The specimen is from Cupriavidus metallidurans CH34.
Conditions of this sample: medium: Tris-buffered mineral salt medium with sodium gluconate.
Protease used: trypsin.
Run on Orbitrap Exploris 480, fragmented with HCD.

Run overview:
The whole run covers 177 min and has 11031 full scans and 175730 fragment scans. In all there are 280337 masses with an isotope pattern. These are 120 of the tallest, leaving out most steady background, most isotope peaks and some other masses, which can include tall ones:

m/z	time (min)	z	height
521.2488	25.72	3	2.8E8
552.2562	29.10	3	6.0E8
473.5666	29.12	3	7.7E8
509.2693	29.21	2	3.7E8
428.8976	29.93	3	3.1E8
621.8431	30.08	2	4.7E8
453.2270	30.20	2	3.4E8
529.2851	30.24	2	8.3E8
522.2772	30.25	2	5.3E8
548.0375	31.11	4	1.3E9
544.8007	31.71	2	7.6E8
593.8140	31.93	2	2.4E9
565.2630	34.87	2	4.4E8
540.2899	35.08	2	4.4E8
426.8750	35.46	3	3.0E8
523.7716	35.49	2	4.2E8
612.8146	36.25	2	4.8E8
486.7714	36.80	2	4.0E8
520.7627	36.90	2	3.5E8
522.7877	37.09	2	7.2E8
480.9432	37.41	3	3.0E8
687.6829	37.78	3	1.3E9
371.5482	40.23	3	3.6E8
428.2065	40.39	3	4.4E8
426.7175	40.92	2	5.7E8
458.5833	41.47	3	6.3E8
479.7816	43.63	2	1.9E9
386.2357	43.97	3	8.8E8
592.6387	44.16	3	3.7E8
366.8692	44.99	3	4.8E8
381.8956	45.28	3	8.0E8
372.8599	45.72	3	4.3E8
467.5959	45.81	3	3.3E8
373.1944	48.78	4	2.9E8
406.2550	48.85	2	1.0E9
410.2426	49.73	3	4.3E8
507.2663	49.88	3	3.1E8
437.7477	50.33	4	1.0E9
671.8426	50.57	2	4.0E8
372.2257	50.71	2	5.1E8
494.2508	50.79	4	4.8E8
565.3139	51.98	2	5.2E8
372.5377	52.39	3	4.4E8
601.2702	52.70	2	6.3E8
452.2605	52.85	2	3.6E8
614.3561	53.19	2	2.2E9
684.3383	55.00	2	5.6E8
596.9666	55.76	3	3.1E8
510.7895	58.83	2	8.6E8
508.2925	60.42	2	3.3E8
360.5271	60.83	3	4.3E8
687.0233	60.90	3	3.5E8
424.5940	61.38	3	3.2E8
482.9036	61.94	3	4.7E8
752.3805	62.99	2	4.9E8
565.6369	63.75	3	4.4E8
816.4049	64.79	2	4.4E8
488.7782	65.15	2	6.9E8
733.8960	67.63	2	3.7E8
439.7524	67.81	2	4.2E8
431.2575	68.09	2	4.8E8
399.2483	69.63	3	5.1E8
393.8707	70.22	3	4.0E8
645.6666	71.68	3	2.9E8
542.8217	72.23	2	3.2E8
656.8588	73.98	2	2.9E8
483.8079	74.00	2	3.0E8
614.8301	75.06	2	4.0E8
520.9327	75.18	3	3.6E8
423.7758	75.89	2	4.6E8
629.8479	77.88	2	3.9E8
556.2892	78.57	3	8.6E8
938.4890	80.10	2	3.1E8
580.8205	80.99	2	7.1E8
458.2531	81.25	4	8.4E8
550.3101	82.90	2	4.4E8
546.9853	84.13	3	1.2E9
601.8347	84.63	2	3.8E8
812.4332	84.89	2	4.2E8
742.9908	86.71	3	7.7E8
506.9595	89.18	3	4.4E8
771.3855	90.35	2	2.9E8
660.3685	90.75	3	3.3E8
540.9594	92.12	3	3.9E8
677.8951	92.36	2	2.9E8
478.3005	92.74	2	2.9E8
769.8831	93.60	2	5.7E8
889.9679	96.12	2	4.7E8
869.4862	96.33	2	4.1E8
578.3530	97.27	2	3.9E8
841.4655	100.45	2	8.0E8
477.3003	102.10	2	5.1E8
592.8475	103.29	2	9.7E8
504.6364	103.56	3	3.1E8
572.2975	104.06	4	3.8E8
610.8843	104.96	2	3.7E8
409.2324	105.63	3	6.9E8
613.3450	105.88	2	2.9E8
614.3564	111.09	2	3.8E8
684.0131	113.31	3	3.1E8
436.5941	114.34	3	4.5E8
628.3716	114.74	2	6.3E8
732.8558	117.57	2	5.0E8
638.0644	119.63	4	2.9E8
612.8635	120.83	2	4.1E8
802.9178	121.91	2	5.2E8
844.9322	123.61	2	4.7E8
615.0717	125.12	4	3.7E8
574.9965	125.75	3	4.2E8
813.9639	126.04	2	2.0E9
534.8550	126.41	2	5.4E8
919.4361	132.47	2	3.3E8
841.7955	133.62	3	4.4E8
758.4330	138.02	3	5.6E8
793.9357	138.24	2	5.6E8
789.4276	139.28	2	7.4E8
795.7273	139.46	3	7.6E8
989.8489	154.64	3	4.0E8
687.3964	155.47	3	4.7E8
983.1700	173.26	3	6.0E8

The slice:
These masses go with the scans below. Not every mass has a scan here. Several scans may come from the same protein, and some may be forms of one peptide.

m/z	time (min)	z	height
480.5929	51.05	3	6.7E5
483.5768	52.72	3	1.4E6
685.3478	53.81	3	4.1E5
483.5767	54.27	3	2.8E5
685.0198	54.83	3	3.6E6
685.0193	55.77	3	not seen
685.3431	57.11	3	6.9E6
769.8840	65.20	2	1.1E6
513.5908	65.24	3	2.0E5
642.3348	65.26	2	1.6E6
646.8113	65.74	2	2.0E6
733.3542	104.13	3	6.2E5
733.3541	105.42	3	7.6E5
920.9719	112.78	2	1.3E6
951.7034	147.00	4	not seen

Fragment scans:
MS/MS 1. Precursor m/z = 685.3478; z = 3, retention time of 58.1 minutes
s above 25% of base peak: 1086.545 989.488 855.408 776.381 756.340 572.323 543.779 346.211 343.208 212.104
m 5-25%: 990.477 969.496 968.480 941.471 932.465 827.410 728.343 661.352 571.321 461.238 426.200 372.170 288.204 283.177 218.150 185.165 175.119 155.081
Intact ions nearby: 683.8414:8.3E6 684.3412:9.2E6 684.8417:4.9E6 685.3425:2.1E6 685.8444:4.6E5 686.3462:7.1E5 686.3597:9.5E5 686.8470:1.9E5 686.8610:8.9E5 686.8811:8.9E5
Fragment annotation: {"int(PG)": 155.08, "int(PGG)": 212.10, "y2": 218.15, "y4": 346.21, "b3": 372.17, "int(PGGVN(+0.98))": 426.20, "y5": 461.24, "y12(2+)": 543.78, "y7": 661.35, "a8": 728.34, "b8": 756.34, "y8": 776.38, "b9": 855.41, "y10": 932.47, "b10": 968.48, "y11": 989.49, "y12": 1086.55}
Candidates, best first: {"YAHAQGGAVLPGGVN(+0.98)TVDGAAK": "confident"}
Protein: Outer membrane protein (Porin) (Rmet_3234, Q1LIC0)

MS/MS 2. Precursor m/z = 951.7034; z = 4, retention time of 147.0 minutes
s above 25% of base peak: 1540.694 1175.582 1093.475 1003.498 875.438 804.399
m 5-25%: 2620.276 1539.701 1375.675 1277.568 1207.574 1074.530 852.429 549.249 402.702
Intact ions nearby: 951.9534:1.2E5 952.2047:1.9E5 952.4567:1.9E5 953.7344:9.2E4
Fragment annotation: {"y6(2+)": 402.70, "y6": 804.40, "y7": 875.44, "y8": 1003.50, "y9": 1074.53, "b9": 1093.48, "y10": 1175.58, "b13": 1539.70, "b28-NH3(2+)": 1540.69}
Candidates, best first: {"HQTPFYDFGLAFDPM(+15.99)AISPNYSITAQAPEFQQR": "fairly confident"}
Protein: Outer membrane protein (Porin) (Rmet_3234, Q1LIC0)

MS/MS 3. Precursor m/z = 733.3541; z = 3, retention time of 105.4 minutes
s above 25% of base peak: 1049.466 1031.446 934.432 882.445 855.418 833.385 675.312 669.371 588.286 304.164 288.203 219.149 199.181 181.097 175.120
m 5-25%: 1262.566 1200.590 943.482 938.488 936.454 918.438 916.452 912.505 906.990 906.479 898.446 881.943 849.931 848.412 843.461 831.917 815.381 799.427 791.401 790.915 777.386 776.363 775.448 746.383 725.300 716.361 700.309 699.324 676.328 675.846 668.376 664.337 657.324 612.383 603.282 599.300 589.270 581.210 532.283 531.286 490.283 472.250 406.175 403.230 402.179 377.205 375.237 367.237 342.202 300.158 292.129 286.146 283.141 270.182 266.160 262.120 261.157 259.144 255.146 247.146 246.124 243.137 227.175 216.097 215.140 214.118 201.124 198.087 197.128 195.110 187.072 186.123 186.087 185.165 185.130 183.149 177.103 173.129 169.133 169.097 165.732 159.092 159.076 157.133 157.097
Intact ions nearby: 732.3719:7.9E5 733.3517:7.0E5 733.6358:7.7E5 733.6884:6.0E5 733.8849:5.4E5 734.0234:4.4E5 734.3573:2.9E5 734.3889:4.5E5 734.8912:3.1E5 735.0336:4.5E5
Fragment annotation: {"b2": 157.10, "y1": 175.12, "int(SGF)": 292.13, "b3": 304.16, "int(VLE)": 342.20, "a4": 375.24, "b4": 403.23, "y5": 588.29, "y6": 675.31, "y7": 776.36, "y8-H2O": 815.38, "y8": 833.39, "y9": 934.43, "y10-H2O": 1031.45, "y10": 1049.47, "y12": 1262.57}
Candidates, best first: {"GVFVLESGFNVDTGTSGQNNR": "confident"}
Protein: Outer membrane protein (Porin) (Rmet_3234, Q1LIC0)

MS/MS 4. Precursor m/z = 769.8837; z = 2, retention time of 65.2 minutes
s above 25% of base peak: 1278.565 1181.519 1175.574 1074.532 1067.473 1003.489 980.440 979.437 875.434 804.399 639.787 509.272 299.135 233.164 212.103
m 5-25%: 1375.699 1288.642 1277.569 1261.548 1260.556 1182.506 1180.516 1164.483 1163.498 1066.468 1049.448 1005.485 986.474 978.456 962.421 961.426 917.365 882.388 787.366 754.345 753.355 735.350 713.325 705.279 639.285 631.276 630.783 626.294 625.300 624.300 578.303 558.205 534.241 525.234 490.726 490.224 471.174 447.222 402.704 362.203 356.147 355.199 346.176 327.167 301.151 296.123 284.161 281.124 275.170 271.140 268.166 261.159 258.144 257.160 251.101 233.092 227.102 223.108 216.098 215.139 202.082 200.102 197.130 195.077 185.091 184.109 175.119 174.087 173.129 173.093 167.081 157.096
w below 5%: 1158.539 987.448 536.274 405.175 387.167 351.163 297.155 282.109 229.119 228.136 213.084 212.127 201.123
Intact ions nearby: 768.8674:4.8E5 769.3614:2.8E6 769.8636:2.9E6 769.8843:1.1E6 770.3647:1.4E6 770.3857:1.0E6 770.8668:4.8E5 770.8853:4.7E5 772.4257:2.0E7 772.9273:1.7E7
Relative to scan 2, this peptide measures about 2265.03 Da lighter. The peaks in common include that scan's y6, y6(2+), y7, y8, y9 and y10.
Fragment annotation: {"y1": 175.12, "a2": 223.11, "b2-H2O": 233.09, "b2": 251.10, "int(AQA)": 271.14, "int(QAP)": 297.16, "int(TAQ)": 301.15, "b3-H2O": 346.18, "int(EFQ-H2O)": 387.17, "y6(2+)": 402.70, "int(EFQ)": 405.18, "b4-H2O": 447.22, "b5": 536.27, "y4": 578.30, "y6-NH3": 787.37, "y6": 804.40, "y7": 875.43, "y8-NH3": 986.47, "y8": 1003.49, "y9": 1074.53, "y10-NH3": 1158.54, "y10": 1175.57, "y11": 1288.64, "y12": 1375.70}
Candidates, best first: {"YSITAQAPEFQQR": "confident"}
Protein: Outer membrane protein (Porin) (Rmet_3234, Q1LIC0)

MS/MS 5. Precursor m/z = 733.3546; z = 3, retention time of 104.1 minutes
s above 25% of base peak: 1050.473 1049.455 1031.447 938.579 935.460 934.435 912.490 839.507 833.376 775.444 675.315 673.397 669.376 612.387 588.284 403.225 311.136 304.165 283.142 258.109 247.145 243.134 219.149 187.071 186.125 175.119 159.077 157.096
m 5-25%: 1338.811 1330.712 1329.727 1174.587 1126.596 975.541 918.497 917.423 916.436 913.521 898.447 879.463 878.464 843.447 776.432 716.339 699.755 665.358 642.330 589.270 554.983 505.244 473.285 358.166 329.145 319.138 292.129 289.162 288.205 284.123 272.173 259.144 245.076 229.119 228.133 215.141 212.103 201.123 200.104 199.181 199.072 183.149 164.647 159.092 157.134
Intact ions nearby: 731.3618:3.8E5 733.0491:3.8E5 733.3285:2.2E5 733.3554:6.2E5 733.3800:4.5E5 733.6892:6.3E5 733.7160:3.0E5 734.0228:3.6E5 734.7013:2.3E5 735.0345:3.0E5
The same precursor as scan 3. Shared peaks include that scan's b2, b3, y1, y5, y6, y8, y9 and y10.
Fragment annotation: {"b2": 157.10, "y1": 175.12, "y2": 289.16, "int(SGF)": 292.13, "b3": 304.17, "int(GFN)": 319.14, "int(NVD)": 329.15, "y5": 588.28, "y6": 675.32, "y8": 833.38, "y9-H2O": 916.44, "y9": 934.44, "y10-H2O": 1031.45, "y10": 1049.46}
Candidates, best first: {"GVFVLESGFNVDTGTSGQNNR": "fairly confident"}
Protein: Outer membrane protein (Porin) (Rmet_3234, Q1LIC0)

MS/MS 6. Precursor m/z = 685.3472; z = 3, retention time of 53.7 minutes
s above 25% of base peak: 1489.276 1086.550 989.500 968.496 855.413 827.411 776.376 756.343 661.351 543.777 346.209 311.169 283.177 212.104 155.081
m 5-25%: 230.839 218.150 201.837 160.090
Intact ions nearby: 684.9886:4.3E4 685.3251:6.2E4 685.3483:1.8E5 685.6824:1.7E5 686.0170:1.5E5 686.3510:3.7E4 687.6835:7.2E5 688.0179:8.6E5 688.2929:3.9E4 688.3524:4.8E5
The same precursor as scan 1, but 4 min earlier. The peaks in common include scan 1's b10, y2, y4, y7, y8, y11, y12 and y12(2+).
Fragment annotation: {"int(PG)": 155.08, "int(PGG)": 212.10, "y2": 218.15, "y4": 346.21, "y12(2+)": 543.78, "y7": 661.35, "b8": 756.34, "y8": 776.38, "b9": 855.41, "b10": 968.50, "y11": 989.50, "y12": 1086.55}
Candidates, best first: {"YAHAQGGAVLPGGVN(+0.98)TVDGAAK": "fairly confident"}
Protein: Outer membrane protein (Porin) (Rmet_3234, Q1LIC0)

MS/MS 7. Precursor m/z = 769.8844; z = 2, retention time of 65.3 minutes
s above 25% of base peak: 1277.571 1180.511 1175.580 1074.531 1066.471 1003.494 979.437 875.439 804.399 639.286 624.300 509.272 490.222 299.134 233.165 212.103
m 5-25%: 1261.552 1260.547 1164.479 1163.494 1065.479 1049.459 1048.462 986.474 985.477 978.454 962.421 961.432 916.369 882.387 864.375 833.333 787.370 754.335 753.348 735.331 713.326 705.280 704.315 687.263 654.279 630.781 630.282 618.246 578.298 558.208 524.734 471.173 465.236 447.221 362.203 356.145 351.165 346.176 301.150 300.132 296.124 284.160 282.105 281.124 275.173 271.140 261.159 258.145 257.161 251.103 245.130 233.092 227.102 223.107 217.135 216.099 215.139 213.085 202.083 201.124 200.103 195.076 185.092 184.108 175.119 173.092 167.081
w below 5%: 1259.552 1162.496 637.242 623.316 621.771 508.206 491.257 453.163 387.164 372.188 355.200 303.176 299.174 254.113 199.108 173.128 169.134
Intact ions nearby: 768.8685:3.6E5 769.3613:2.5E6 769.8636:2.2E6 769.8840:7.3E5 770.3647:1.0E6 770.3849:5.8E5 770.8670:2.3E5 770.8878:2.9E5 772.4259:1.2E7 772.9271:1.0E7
The same precursor as scan 4 and at about the same time. The peaks in common include that scan's b2, y1, y4, y6, y7, y8, y9 and y10.
Fragment annotation: {"y1": 175.12, "a2": 223.11, "b2-H2O": 233.09, "b2": 251.10, "int(AQA)": 271.14, "int(TAQ)": 301.15, "y2": 303.18, "b3-H2O": 346.18, "int(TAQA)": 372.19, "b4-H2O": 447.22, "b4": 465.24, "y4": 578.30, "y6-NH3": 787.37, "y6": 804.40, "y7": 875.44, "y8-H2O": 985.48, "y8-NH3": 986.47, "y8": 1003.49, "y9": 1074.53, "y10": 1175.58}
Candidates, best first: {"YSITAQAPEFQQR": "confident"}
Protein: Outer membrane protein (Porin) (Rmet_3234, Q1LIC0)

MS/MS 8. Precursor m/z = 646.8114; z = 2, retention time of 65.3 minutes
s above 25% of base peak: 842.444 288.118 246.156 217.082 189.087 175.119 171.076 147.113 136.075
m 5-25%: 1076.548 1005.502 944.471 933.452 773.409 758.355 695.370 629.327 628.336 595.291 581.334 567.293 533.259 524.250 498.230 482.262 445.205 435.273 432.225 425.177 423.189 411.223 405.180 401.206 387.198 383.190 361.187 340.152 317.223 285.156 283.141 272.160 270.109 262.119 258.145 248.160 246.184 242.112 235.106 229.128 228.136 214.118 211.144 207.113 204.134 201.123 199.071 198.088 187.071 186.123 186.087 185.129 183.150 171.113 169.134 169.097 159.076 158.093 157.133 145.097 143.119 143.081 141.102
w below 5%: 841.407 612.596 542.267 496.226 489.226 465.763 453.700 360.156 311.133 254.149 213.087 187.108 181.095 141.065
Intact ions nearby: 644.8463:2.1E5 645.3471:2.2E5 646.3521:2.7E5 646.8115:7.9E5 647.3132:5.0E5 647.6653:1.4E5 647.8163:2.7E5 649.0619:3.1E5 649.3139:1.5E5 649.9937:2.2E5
Fragment annotation: {"imm(Y)": 136.08, "int(VA-CO)": 143.12, "y1": 147.11, "int(DA-CO)": 159.08, "int(VA)": 171.11, "int(NV-CO)": 186.12, "int(DA)": 187.07, "a2": 189.09, "b2-H2O": 199.07, "int(AY-CO)": 207.11, "int(NV)": 214.12, "b2": 217.08, "int(AY)": 235.11, "y2": 248.16, "int(FN)": 262.12, "b3-H2O": 270.11, "int(NVA)": 285.16, "b3": 288.12, "int(FNV)": 361.19, "y3": 411.22, "int(FNVA)": 432.23, "y4": 482.26, "int(YFNV)": 524.25, "y5": 581.33, "y6": 695.37, "y7": 842.44, "y8": 1005.50, "y9": 1076.55}
Candidates, best first: {"TDAYFNVAYTK": "confident"}
Protein: Outer membrane protein (Porin) (Rmet_3234, Q1LIC0)

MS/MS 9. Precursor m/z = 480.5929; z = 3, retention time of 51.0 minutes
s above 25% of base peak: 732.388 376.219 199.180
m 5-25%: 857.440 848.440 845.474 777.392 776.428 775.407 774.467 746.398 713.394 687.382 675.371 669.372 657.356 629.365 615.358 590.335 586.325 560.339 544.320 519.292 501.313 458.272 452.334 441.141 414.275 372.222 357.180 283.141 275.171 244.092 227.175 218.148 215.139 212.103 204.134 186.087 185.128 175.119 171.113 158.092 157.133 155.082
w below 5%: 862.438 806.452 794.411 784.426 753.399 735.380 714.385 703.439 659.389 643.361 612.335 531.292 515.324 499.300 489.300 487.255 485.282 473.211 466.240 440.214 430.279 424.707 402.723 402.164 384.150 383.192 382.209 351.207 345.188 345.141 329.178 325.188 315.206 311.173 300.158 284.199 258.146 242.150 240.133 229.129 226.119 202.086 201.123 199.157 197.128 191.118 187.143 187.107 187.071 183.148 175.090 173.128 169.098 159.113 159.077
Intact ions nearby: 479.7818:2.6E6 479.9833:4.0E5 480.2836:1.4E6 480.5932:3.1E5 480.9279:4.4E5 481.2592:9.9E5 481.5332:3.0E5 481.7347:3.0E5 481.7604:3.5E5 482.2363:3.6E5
Fragment annotation: {"y2-NH3": 201.12, "y2": 218.15, "y3": 315.21, "b3": 345.19, "y4": 372.22, "a4": 430.28, "b4": 458.27, "y5": 519.29, "b6": 586.33, "y6": 590.34, "b7-H2O": 669.37, "b7": 687.38, "y7": 753.40}
Candidates, best first: {"RTSIAGTYAFGPAK": "fairly confident"}
Protein: Outer membrane protein (Porin) (Rmet_3234, Q1LIC0)
Probably co-isolated: IIGDAITGAK [z=2] - b2 227.18, y3 275.17, b3 284.20, y4 376.22, y5 489.30, y6 560.34, y7 675.37, y8 732.39, y9 845.47

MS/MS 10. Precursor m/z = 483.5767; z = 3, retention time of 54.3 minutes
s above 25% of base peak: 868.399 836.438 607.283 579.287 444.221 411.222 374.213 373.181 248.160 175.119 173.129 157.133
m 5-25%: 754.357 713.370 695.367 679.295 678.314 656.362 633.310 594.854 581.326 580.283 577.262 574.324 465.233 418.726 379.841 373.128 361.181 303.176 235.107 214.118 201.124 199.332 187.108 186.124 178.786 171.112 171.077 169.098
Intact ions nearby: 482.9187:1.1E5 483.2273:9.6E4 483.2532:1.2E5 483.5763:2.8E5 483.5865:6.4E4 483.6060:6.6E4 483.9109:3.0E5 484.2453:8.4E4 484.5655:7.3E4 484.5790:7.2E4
Relative to scan 8, this peptide measures about 156.10 Da heavier. Shared peaks include scan 8's y2, y3, y5 and y6. Shifted by that mass: that scan's b2 to 373.18 (b3 here), b3 to 444.22 (b4 here).
Fragment annotation: {"int(VA)": 171.11, "int(NV-CO)": 186.12, "int(NV)": 214.12, "int(AY)": 235.11, "y2": 248.16, "b3": 373.18, "y3": 411.22, "b4": 444.22, "y4-NH3": 465.23, "a5": 579.29, "y5": 581.33, "b5": 607.28, "y6": 695.37, "b6": 754.36, "b7": 868.40}
Candidates, best first: {"RTDAYFNVAYTK": "confident"}
Protein: Outer membrane protein (Porin) (Rmet_3234, Q1LIC0)

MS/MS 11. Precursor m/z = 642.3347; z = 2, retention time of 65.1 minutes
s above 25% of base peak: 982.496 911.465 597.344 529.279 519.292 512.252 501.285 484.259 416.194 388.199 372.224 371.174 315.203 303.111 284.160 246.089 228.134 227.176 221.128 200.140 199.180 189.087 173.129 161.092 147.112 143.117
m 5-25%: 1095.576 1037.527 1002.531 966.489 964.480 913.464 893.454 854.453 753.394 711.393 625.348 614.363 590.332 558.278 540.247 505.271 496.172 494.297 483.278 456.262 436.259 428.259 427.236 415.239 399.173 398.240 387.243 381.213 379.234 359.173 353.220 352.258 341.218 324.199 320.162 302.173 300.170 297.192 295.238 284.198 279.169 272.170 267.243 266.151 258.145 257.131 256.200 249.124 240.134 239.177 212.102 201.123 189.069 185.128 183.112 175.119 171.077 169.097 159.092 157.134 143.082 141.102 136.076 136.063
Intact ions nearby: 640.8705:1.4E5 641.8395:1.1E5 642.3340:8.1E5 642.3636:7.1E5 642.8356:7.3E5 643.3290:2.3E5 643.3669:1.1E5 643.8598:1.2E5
Compared with scan 9, this peptide measures about 156.10 Da lighter. Shared peaks include that scan's y3, y4, y5, y6 and y7. Shifted by that mass: that scan's b3 to 189.09 (b2 here), b4 to 302.17 (b3 here).
Fragment annotation: {"imm(Y)": 136.08, "y1": 147.11, "a2": 161.09, "b2-H2O": 171.08, "b2": 189.09, "y2-H2O": 200.14, "y2-NH3": 201.12, "b3-H2O": 284.16, "y3-H2O": 297.19, "b3": 302.17, "y3": 315.20, "y4": 372.22, "y5": 519.29, "y6": 590.33, "y7": 753.39, "y8": 854.45, "y9-H2O": 893.45, "y9": 911.47, "y10-H2O": 964.48, "y10": 982.50, "y11": 1095.58}
Candidates, best first: {"TSIAGTYAFGPAK": "confident"}
Protein: Outer membrane protein (Porin) (Rmet_3234, Q1LIC0)

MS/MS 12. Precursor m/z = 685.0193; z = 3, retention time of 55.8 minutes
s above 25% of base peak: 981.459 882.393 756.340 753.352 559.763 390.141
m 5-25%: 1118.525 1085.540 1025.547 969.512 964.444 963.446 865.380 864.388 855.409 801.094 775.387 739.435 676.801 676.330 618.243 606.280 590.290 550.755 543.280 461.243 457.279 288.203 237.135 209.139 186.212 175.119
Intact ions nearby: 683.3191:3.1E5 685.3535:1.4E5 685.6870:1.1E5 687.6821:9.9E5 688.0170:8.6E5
Against scan 6, the neutral mass is about 0.98 Da lighter. Recurring here: scan 6's b8 and b9. Moved by the same mass, divided by the ion's charge: scan 6's y8 to 775.39, y12(2+) to 543.28.
Fragment annotation: {"y5": 461.24, "y12(2+)": 543.28, "b13(2+)": 590.29, "b8": 756.34, "y8": 775.39, "b9": 855.41, "y12": 1085.54}
Candidates, best first: {"YAHAQGGAVLPGGVNTVDGAAK": "fairly confident"}
Protein: Outer membrane protein (Porin) (Rmet_3234, Q1LIC0)

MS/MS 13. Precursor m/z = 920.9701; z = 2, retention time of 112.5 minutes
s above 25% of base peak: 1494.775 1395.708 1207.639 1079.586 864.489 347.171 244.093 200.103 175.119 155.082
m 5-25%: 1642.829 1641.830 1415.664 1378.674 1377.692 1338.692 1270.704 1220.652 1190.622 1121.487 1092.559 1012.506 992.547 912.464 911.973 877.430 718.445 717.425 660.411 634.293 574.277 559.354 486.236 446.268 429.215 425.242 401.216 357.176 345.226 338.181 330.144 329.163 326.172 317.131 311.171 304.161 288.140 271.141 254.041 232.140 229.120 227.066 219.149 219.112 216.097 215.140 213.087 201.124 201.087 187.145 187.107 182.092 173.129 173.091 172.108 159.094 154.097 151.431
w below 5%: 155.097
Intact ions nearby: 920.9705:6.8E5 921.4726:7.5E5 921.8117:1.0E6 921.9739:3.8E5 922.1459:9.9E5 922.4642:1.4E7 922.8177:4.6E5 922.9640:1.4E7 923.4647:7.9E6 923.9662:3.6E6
Fragment annotation: {"a2": 172.11, "y1": 175.12, "b2-H2O": 182.09, "int(TL-CO)": 187.15, "b2": 200.10, "int(TL)": 215.14, "int(QS)": 216.10, "int(AF)": 219.11, "y2": 232.14, "b3-H2O": 329.16, "b3-NH3": 330.14, "y3": 345.23, "b3": 347.17, "b4-NH3": 429.22, "y4": 446.27, "b5-NH3": 486.24, "y5": 559.35, "b6": 634.29, "y6": 660.41, "y7": 717.43, "y8": 864.49, "precursor-H2O(2+)": 911.97, "precursor-NH3(2+)": 912.46, "y9": 992.55, "y10": 1079.59, "y11-NH3": 1190.62, "y11": 1207.64, "y12": 1338.69, "y13-H2O": 1377.69, "y13-NH3": 1378.67, "y13": 1395.71, "y14": 1494.78, "y15": 1641.83, "y15 M+1": 1642.83}
Candidates, best first: {"QAFVGMQSQFGTLTLGR": "confident"}
Protein: Outer membrane protein (Porin) (Rmet_3234, Q1LIC0)

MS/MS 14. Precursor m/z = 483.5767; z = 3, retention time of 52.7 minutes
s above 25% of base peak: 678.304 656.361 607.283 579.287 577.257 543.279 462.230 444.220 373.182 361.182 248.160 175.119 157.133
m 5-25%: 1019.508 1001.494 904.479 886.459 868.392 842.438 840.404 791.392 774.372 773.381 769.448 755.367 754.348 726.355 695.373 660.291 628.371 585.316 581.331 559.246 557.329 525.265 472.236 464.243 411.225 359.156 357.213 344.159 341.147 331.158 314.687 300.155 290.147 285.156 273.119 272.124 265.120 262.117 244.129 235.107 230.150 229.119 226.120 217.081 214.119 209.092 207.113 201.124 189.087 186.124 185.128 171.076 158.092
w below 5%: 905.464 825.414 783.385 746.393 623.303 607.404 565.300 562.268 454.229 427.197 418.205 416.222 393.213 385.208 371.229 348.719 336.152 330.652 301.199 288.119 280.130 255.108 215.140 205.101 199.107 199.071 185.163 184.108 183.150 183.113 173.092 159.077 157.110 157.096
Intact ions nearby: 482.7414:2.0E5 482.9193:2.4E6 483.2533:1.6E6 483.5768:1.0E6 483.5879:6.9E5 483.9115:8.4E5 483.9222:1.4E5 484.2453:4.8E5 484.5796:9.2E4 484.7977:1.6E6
Same precursor as scan 10, but 2 min earlier. The peaks in common include that scan's b4, b5, b6, b7, y2, y3, y5 and y6.
Fragment annotation: {"y2-H2O": 230.15, "y2": 248.16, "int(NVA)": 285.16, "int(TDA)": 288.12, "b3": 373.18, "y3-H2O": 393.21, "y3": 411.23, "a4": 416.22, "b4-NH3": 427.20, "b4": 444.22, "y4-H2O": 464.24, "a5": 579.29, "y5": 581.33, "b5": 607.28, "y6": 695.37, "a6": 726.36, "b6": 754.35, "y7-NH3": 825.41, "a7": 840.40, "y7": 842.44, "b7": 868.39}
Candidates, best first: {"RTDAYFNVAYTK": "confident"}
Protein: Outer membrane protein (Porin) (Rmet_3234, Q1LIC0)
Probably co-isolated: AIDKDLLTDTADR [z=3] - y1 175.12, b2 185.13, y2 290.15, b3 300.16, y3 361.18, y4 462.23, b5 543.28, y5 577.26, b6 656.36, y6 678.30, b7 769.45, y7 791.39, y8 904.48

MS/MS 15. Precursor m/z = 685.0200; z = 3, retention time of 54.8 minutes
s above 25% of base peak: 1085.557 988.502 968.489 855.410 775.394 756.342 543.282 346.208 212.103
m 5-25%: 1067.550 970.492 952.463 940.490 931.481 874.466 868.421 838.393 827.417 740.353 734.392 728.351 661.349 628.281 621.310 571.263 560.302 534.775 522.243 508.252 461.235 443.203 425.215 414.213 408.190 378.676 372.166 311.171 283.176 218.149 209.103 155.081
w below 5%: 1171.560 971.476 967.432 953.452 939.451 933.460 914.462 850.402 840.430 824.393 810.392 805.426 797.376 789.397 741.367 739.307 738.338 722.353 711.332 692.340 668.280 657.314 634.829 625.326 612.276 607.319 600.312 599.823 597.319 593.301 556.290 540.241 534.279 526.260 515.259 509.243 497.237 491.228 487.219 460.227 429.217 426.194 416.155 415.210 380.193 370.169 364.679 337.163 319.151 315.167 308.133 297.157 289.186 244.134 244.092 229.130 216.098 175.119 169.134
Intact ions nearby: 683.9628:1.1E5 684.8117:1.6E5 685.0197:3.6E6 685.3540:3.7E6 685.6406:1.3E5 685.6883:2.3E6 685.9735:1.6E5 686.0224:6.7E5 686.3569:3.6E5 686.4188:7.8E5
The same precursor as scan 12. Shared peaks include scan 12's b8, b9, y5, y8, y12 and y12(2+).
Fragment annotation: {"int(PG)": 155.08, "int(AH)": 209.10, "int(PGG)": 212.10, "int(NT)": 216.10, "y2": 218.15, "int(DGA)": 244.09, "y3": 289.19, "int(VNT-H2O)": 297.16, "int(PGGV)": 311.17, "int(VNT)": 315.17, "int(HAQ)": 337.16, "y4": 346.21, "b3": 372.17, "b8(2+)": 378.68, "a4": 415.21, "int(PGGVN)": 425.22, "y9-NH3(2+)": 429.22, "b4": 443.20, "y5": 461.24, "int(PGGVNT)": 526.26, "y12-H2O(2+)": 534.28, "y12-NH3(2+)": 534.78, "y12(2+)": 543.28, "y6": 560.30, "b5": 571.26, "y13(2+)": 599.82, "b6": 628.28, "y7": 661.35, "b7-NH3": 668.28, "a8": 728.35, "b8-H2O": 738.34, "b8-NH3": 739.31, "b8": 756.34, "y8": 775.39, "a9": 827.42, "b9": 855.41, "y9": 874.47, "y10-NH3": 914.46, "y10": 931.48, "b10": 968.49, "y11-H2O": 970.49, "y11-NH3": 971.48, "y11": 988.50, "y12-H2O": 1067.55, "y12": 1085.56}
Candidates, best first: {"YAHAQGGAVLPGGVNTVDGAAK": "confident"}
Protein: Outer membrane protein (Porin) (Rmet_3234, Q1LIC0)

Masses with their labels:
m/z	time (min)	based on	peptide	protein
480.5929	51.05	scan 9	RTSIAGTYAFGPAK	Outer membrane protein (Porin) (Q1LIC0)
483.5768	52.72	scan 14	RTDAYFNVAYTK	Outer membrane protein (Porin) (Q1LIC0)
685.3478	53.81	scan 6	YAHAQGGAVLPGGVN(+0.98)TVDGAAK	Outer membrane protein (Porin) (Q1LIC0)
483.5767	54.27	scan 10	RTDAYFNVAYTK	Outer membrane protein (Porin) (Q1LIC0)
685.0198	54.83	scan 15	YAHAQGGAVLPGGVNTVDGAAK	Outer membrane protein (Porin) (Q1LIC0)
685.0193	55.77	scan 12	YAHAQGGAVLPGGVNTVDGAAK	Outer membrane protein (Porin) (Q1LIC0)
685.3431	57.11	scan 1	YAHAQGGAVLPGGVN(+0.98)TVDGAAK	Outer membrane protein (Porin) (Q1LIC0)
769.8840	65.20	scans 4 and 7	YSITAQAPEFQQR	Outer membrane protein (Porin) (Q1LIC0)
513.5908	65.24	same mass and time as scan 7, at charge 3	YSITAQAPEFQQR	Outer membrane protein (Porin) (Q1LIC0)
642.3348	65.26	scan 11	TSIAGTYAFGPAK	Outer membrane protein (Porin) (Q1LIC0)
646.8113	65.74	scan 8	TDAYFNVAYTK	Outer membrane protein (Porin) (Q1LIC0)
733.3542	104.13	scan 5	GVFVLESGFNVDTGTSGQNNR	Outer membrane protein (Porin) (Q1LIC0)
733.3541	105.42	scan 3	GVFVLESGFNVDTGTSGQNNR	Outer membrane protein (Porin) (Q1LIC0)
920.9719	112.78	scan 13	QAFVGMQSQFGTLTLGR	Outer membrane protein (Porin) (Q1LIC0)
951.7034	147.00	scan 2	HQTPFYDFGLAFDPM(+15.99)AISPNYSITAQAPEFQQR	Outer membrane protein (Porin) (Q1LIC0)

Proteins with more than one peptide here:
- Scans 1, 2, 3, 4, 5, 6, 7, 8, 9, 10, 11, 12, 13, 14 and 15: 9 peptides of Outer membrane protein (Porin) (Rmet_3234, Q1LIC0). These scans cover residues 97-117, 122-171, 255-268, 275-296 and 348-359 of its 401 residues.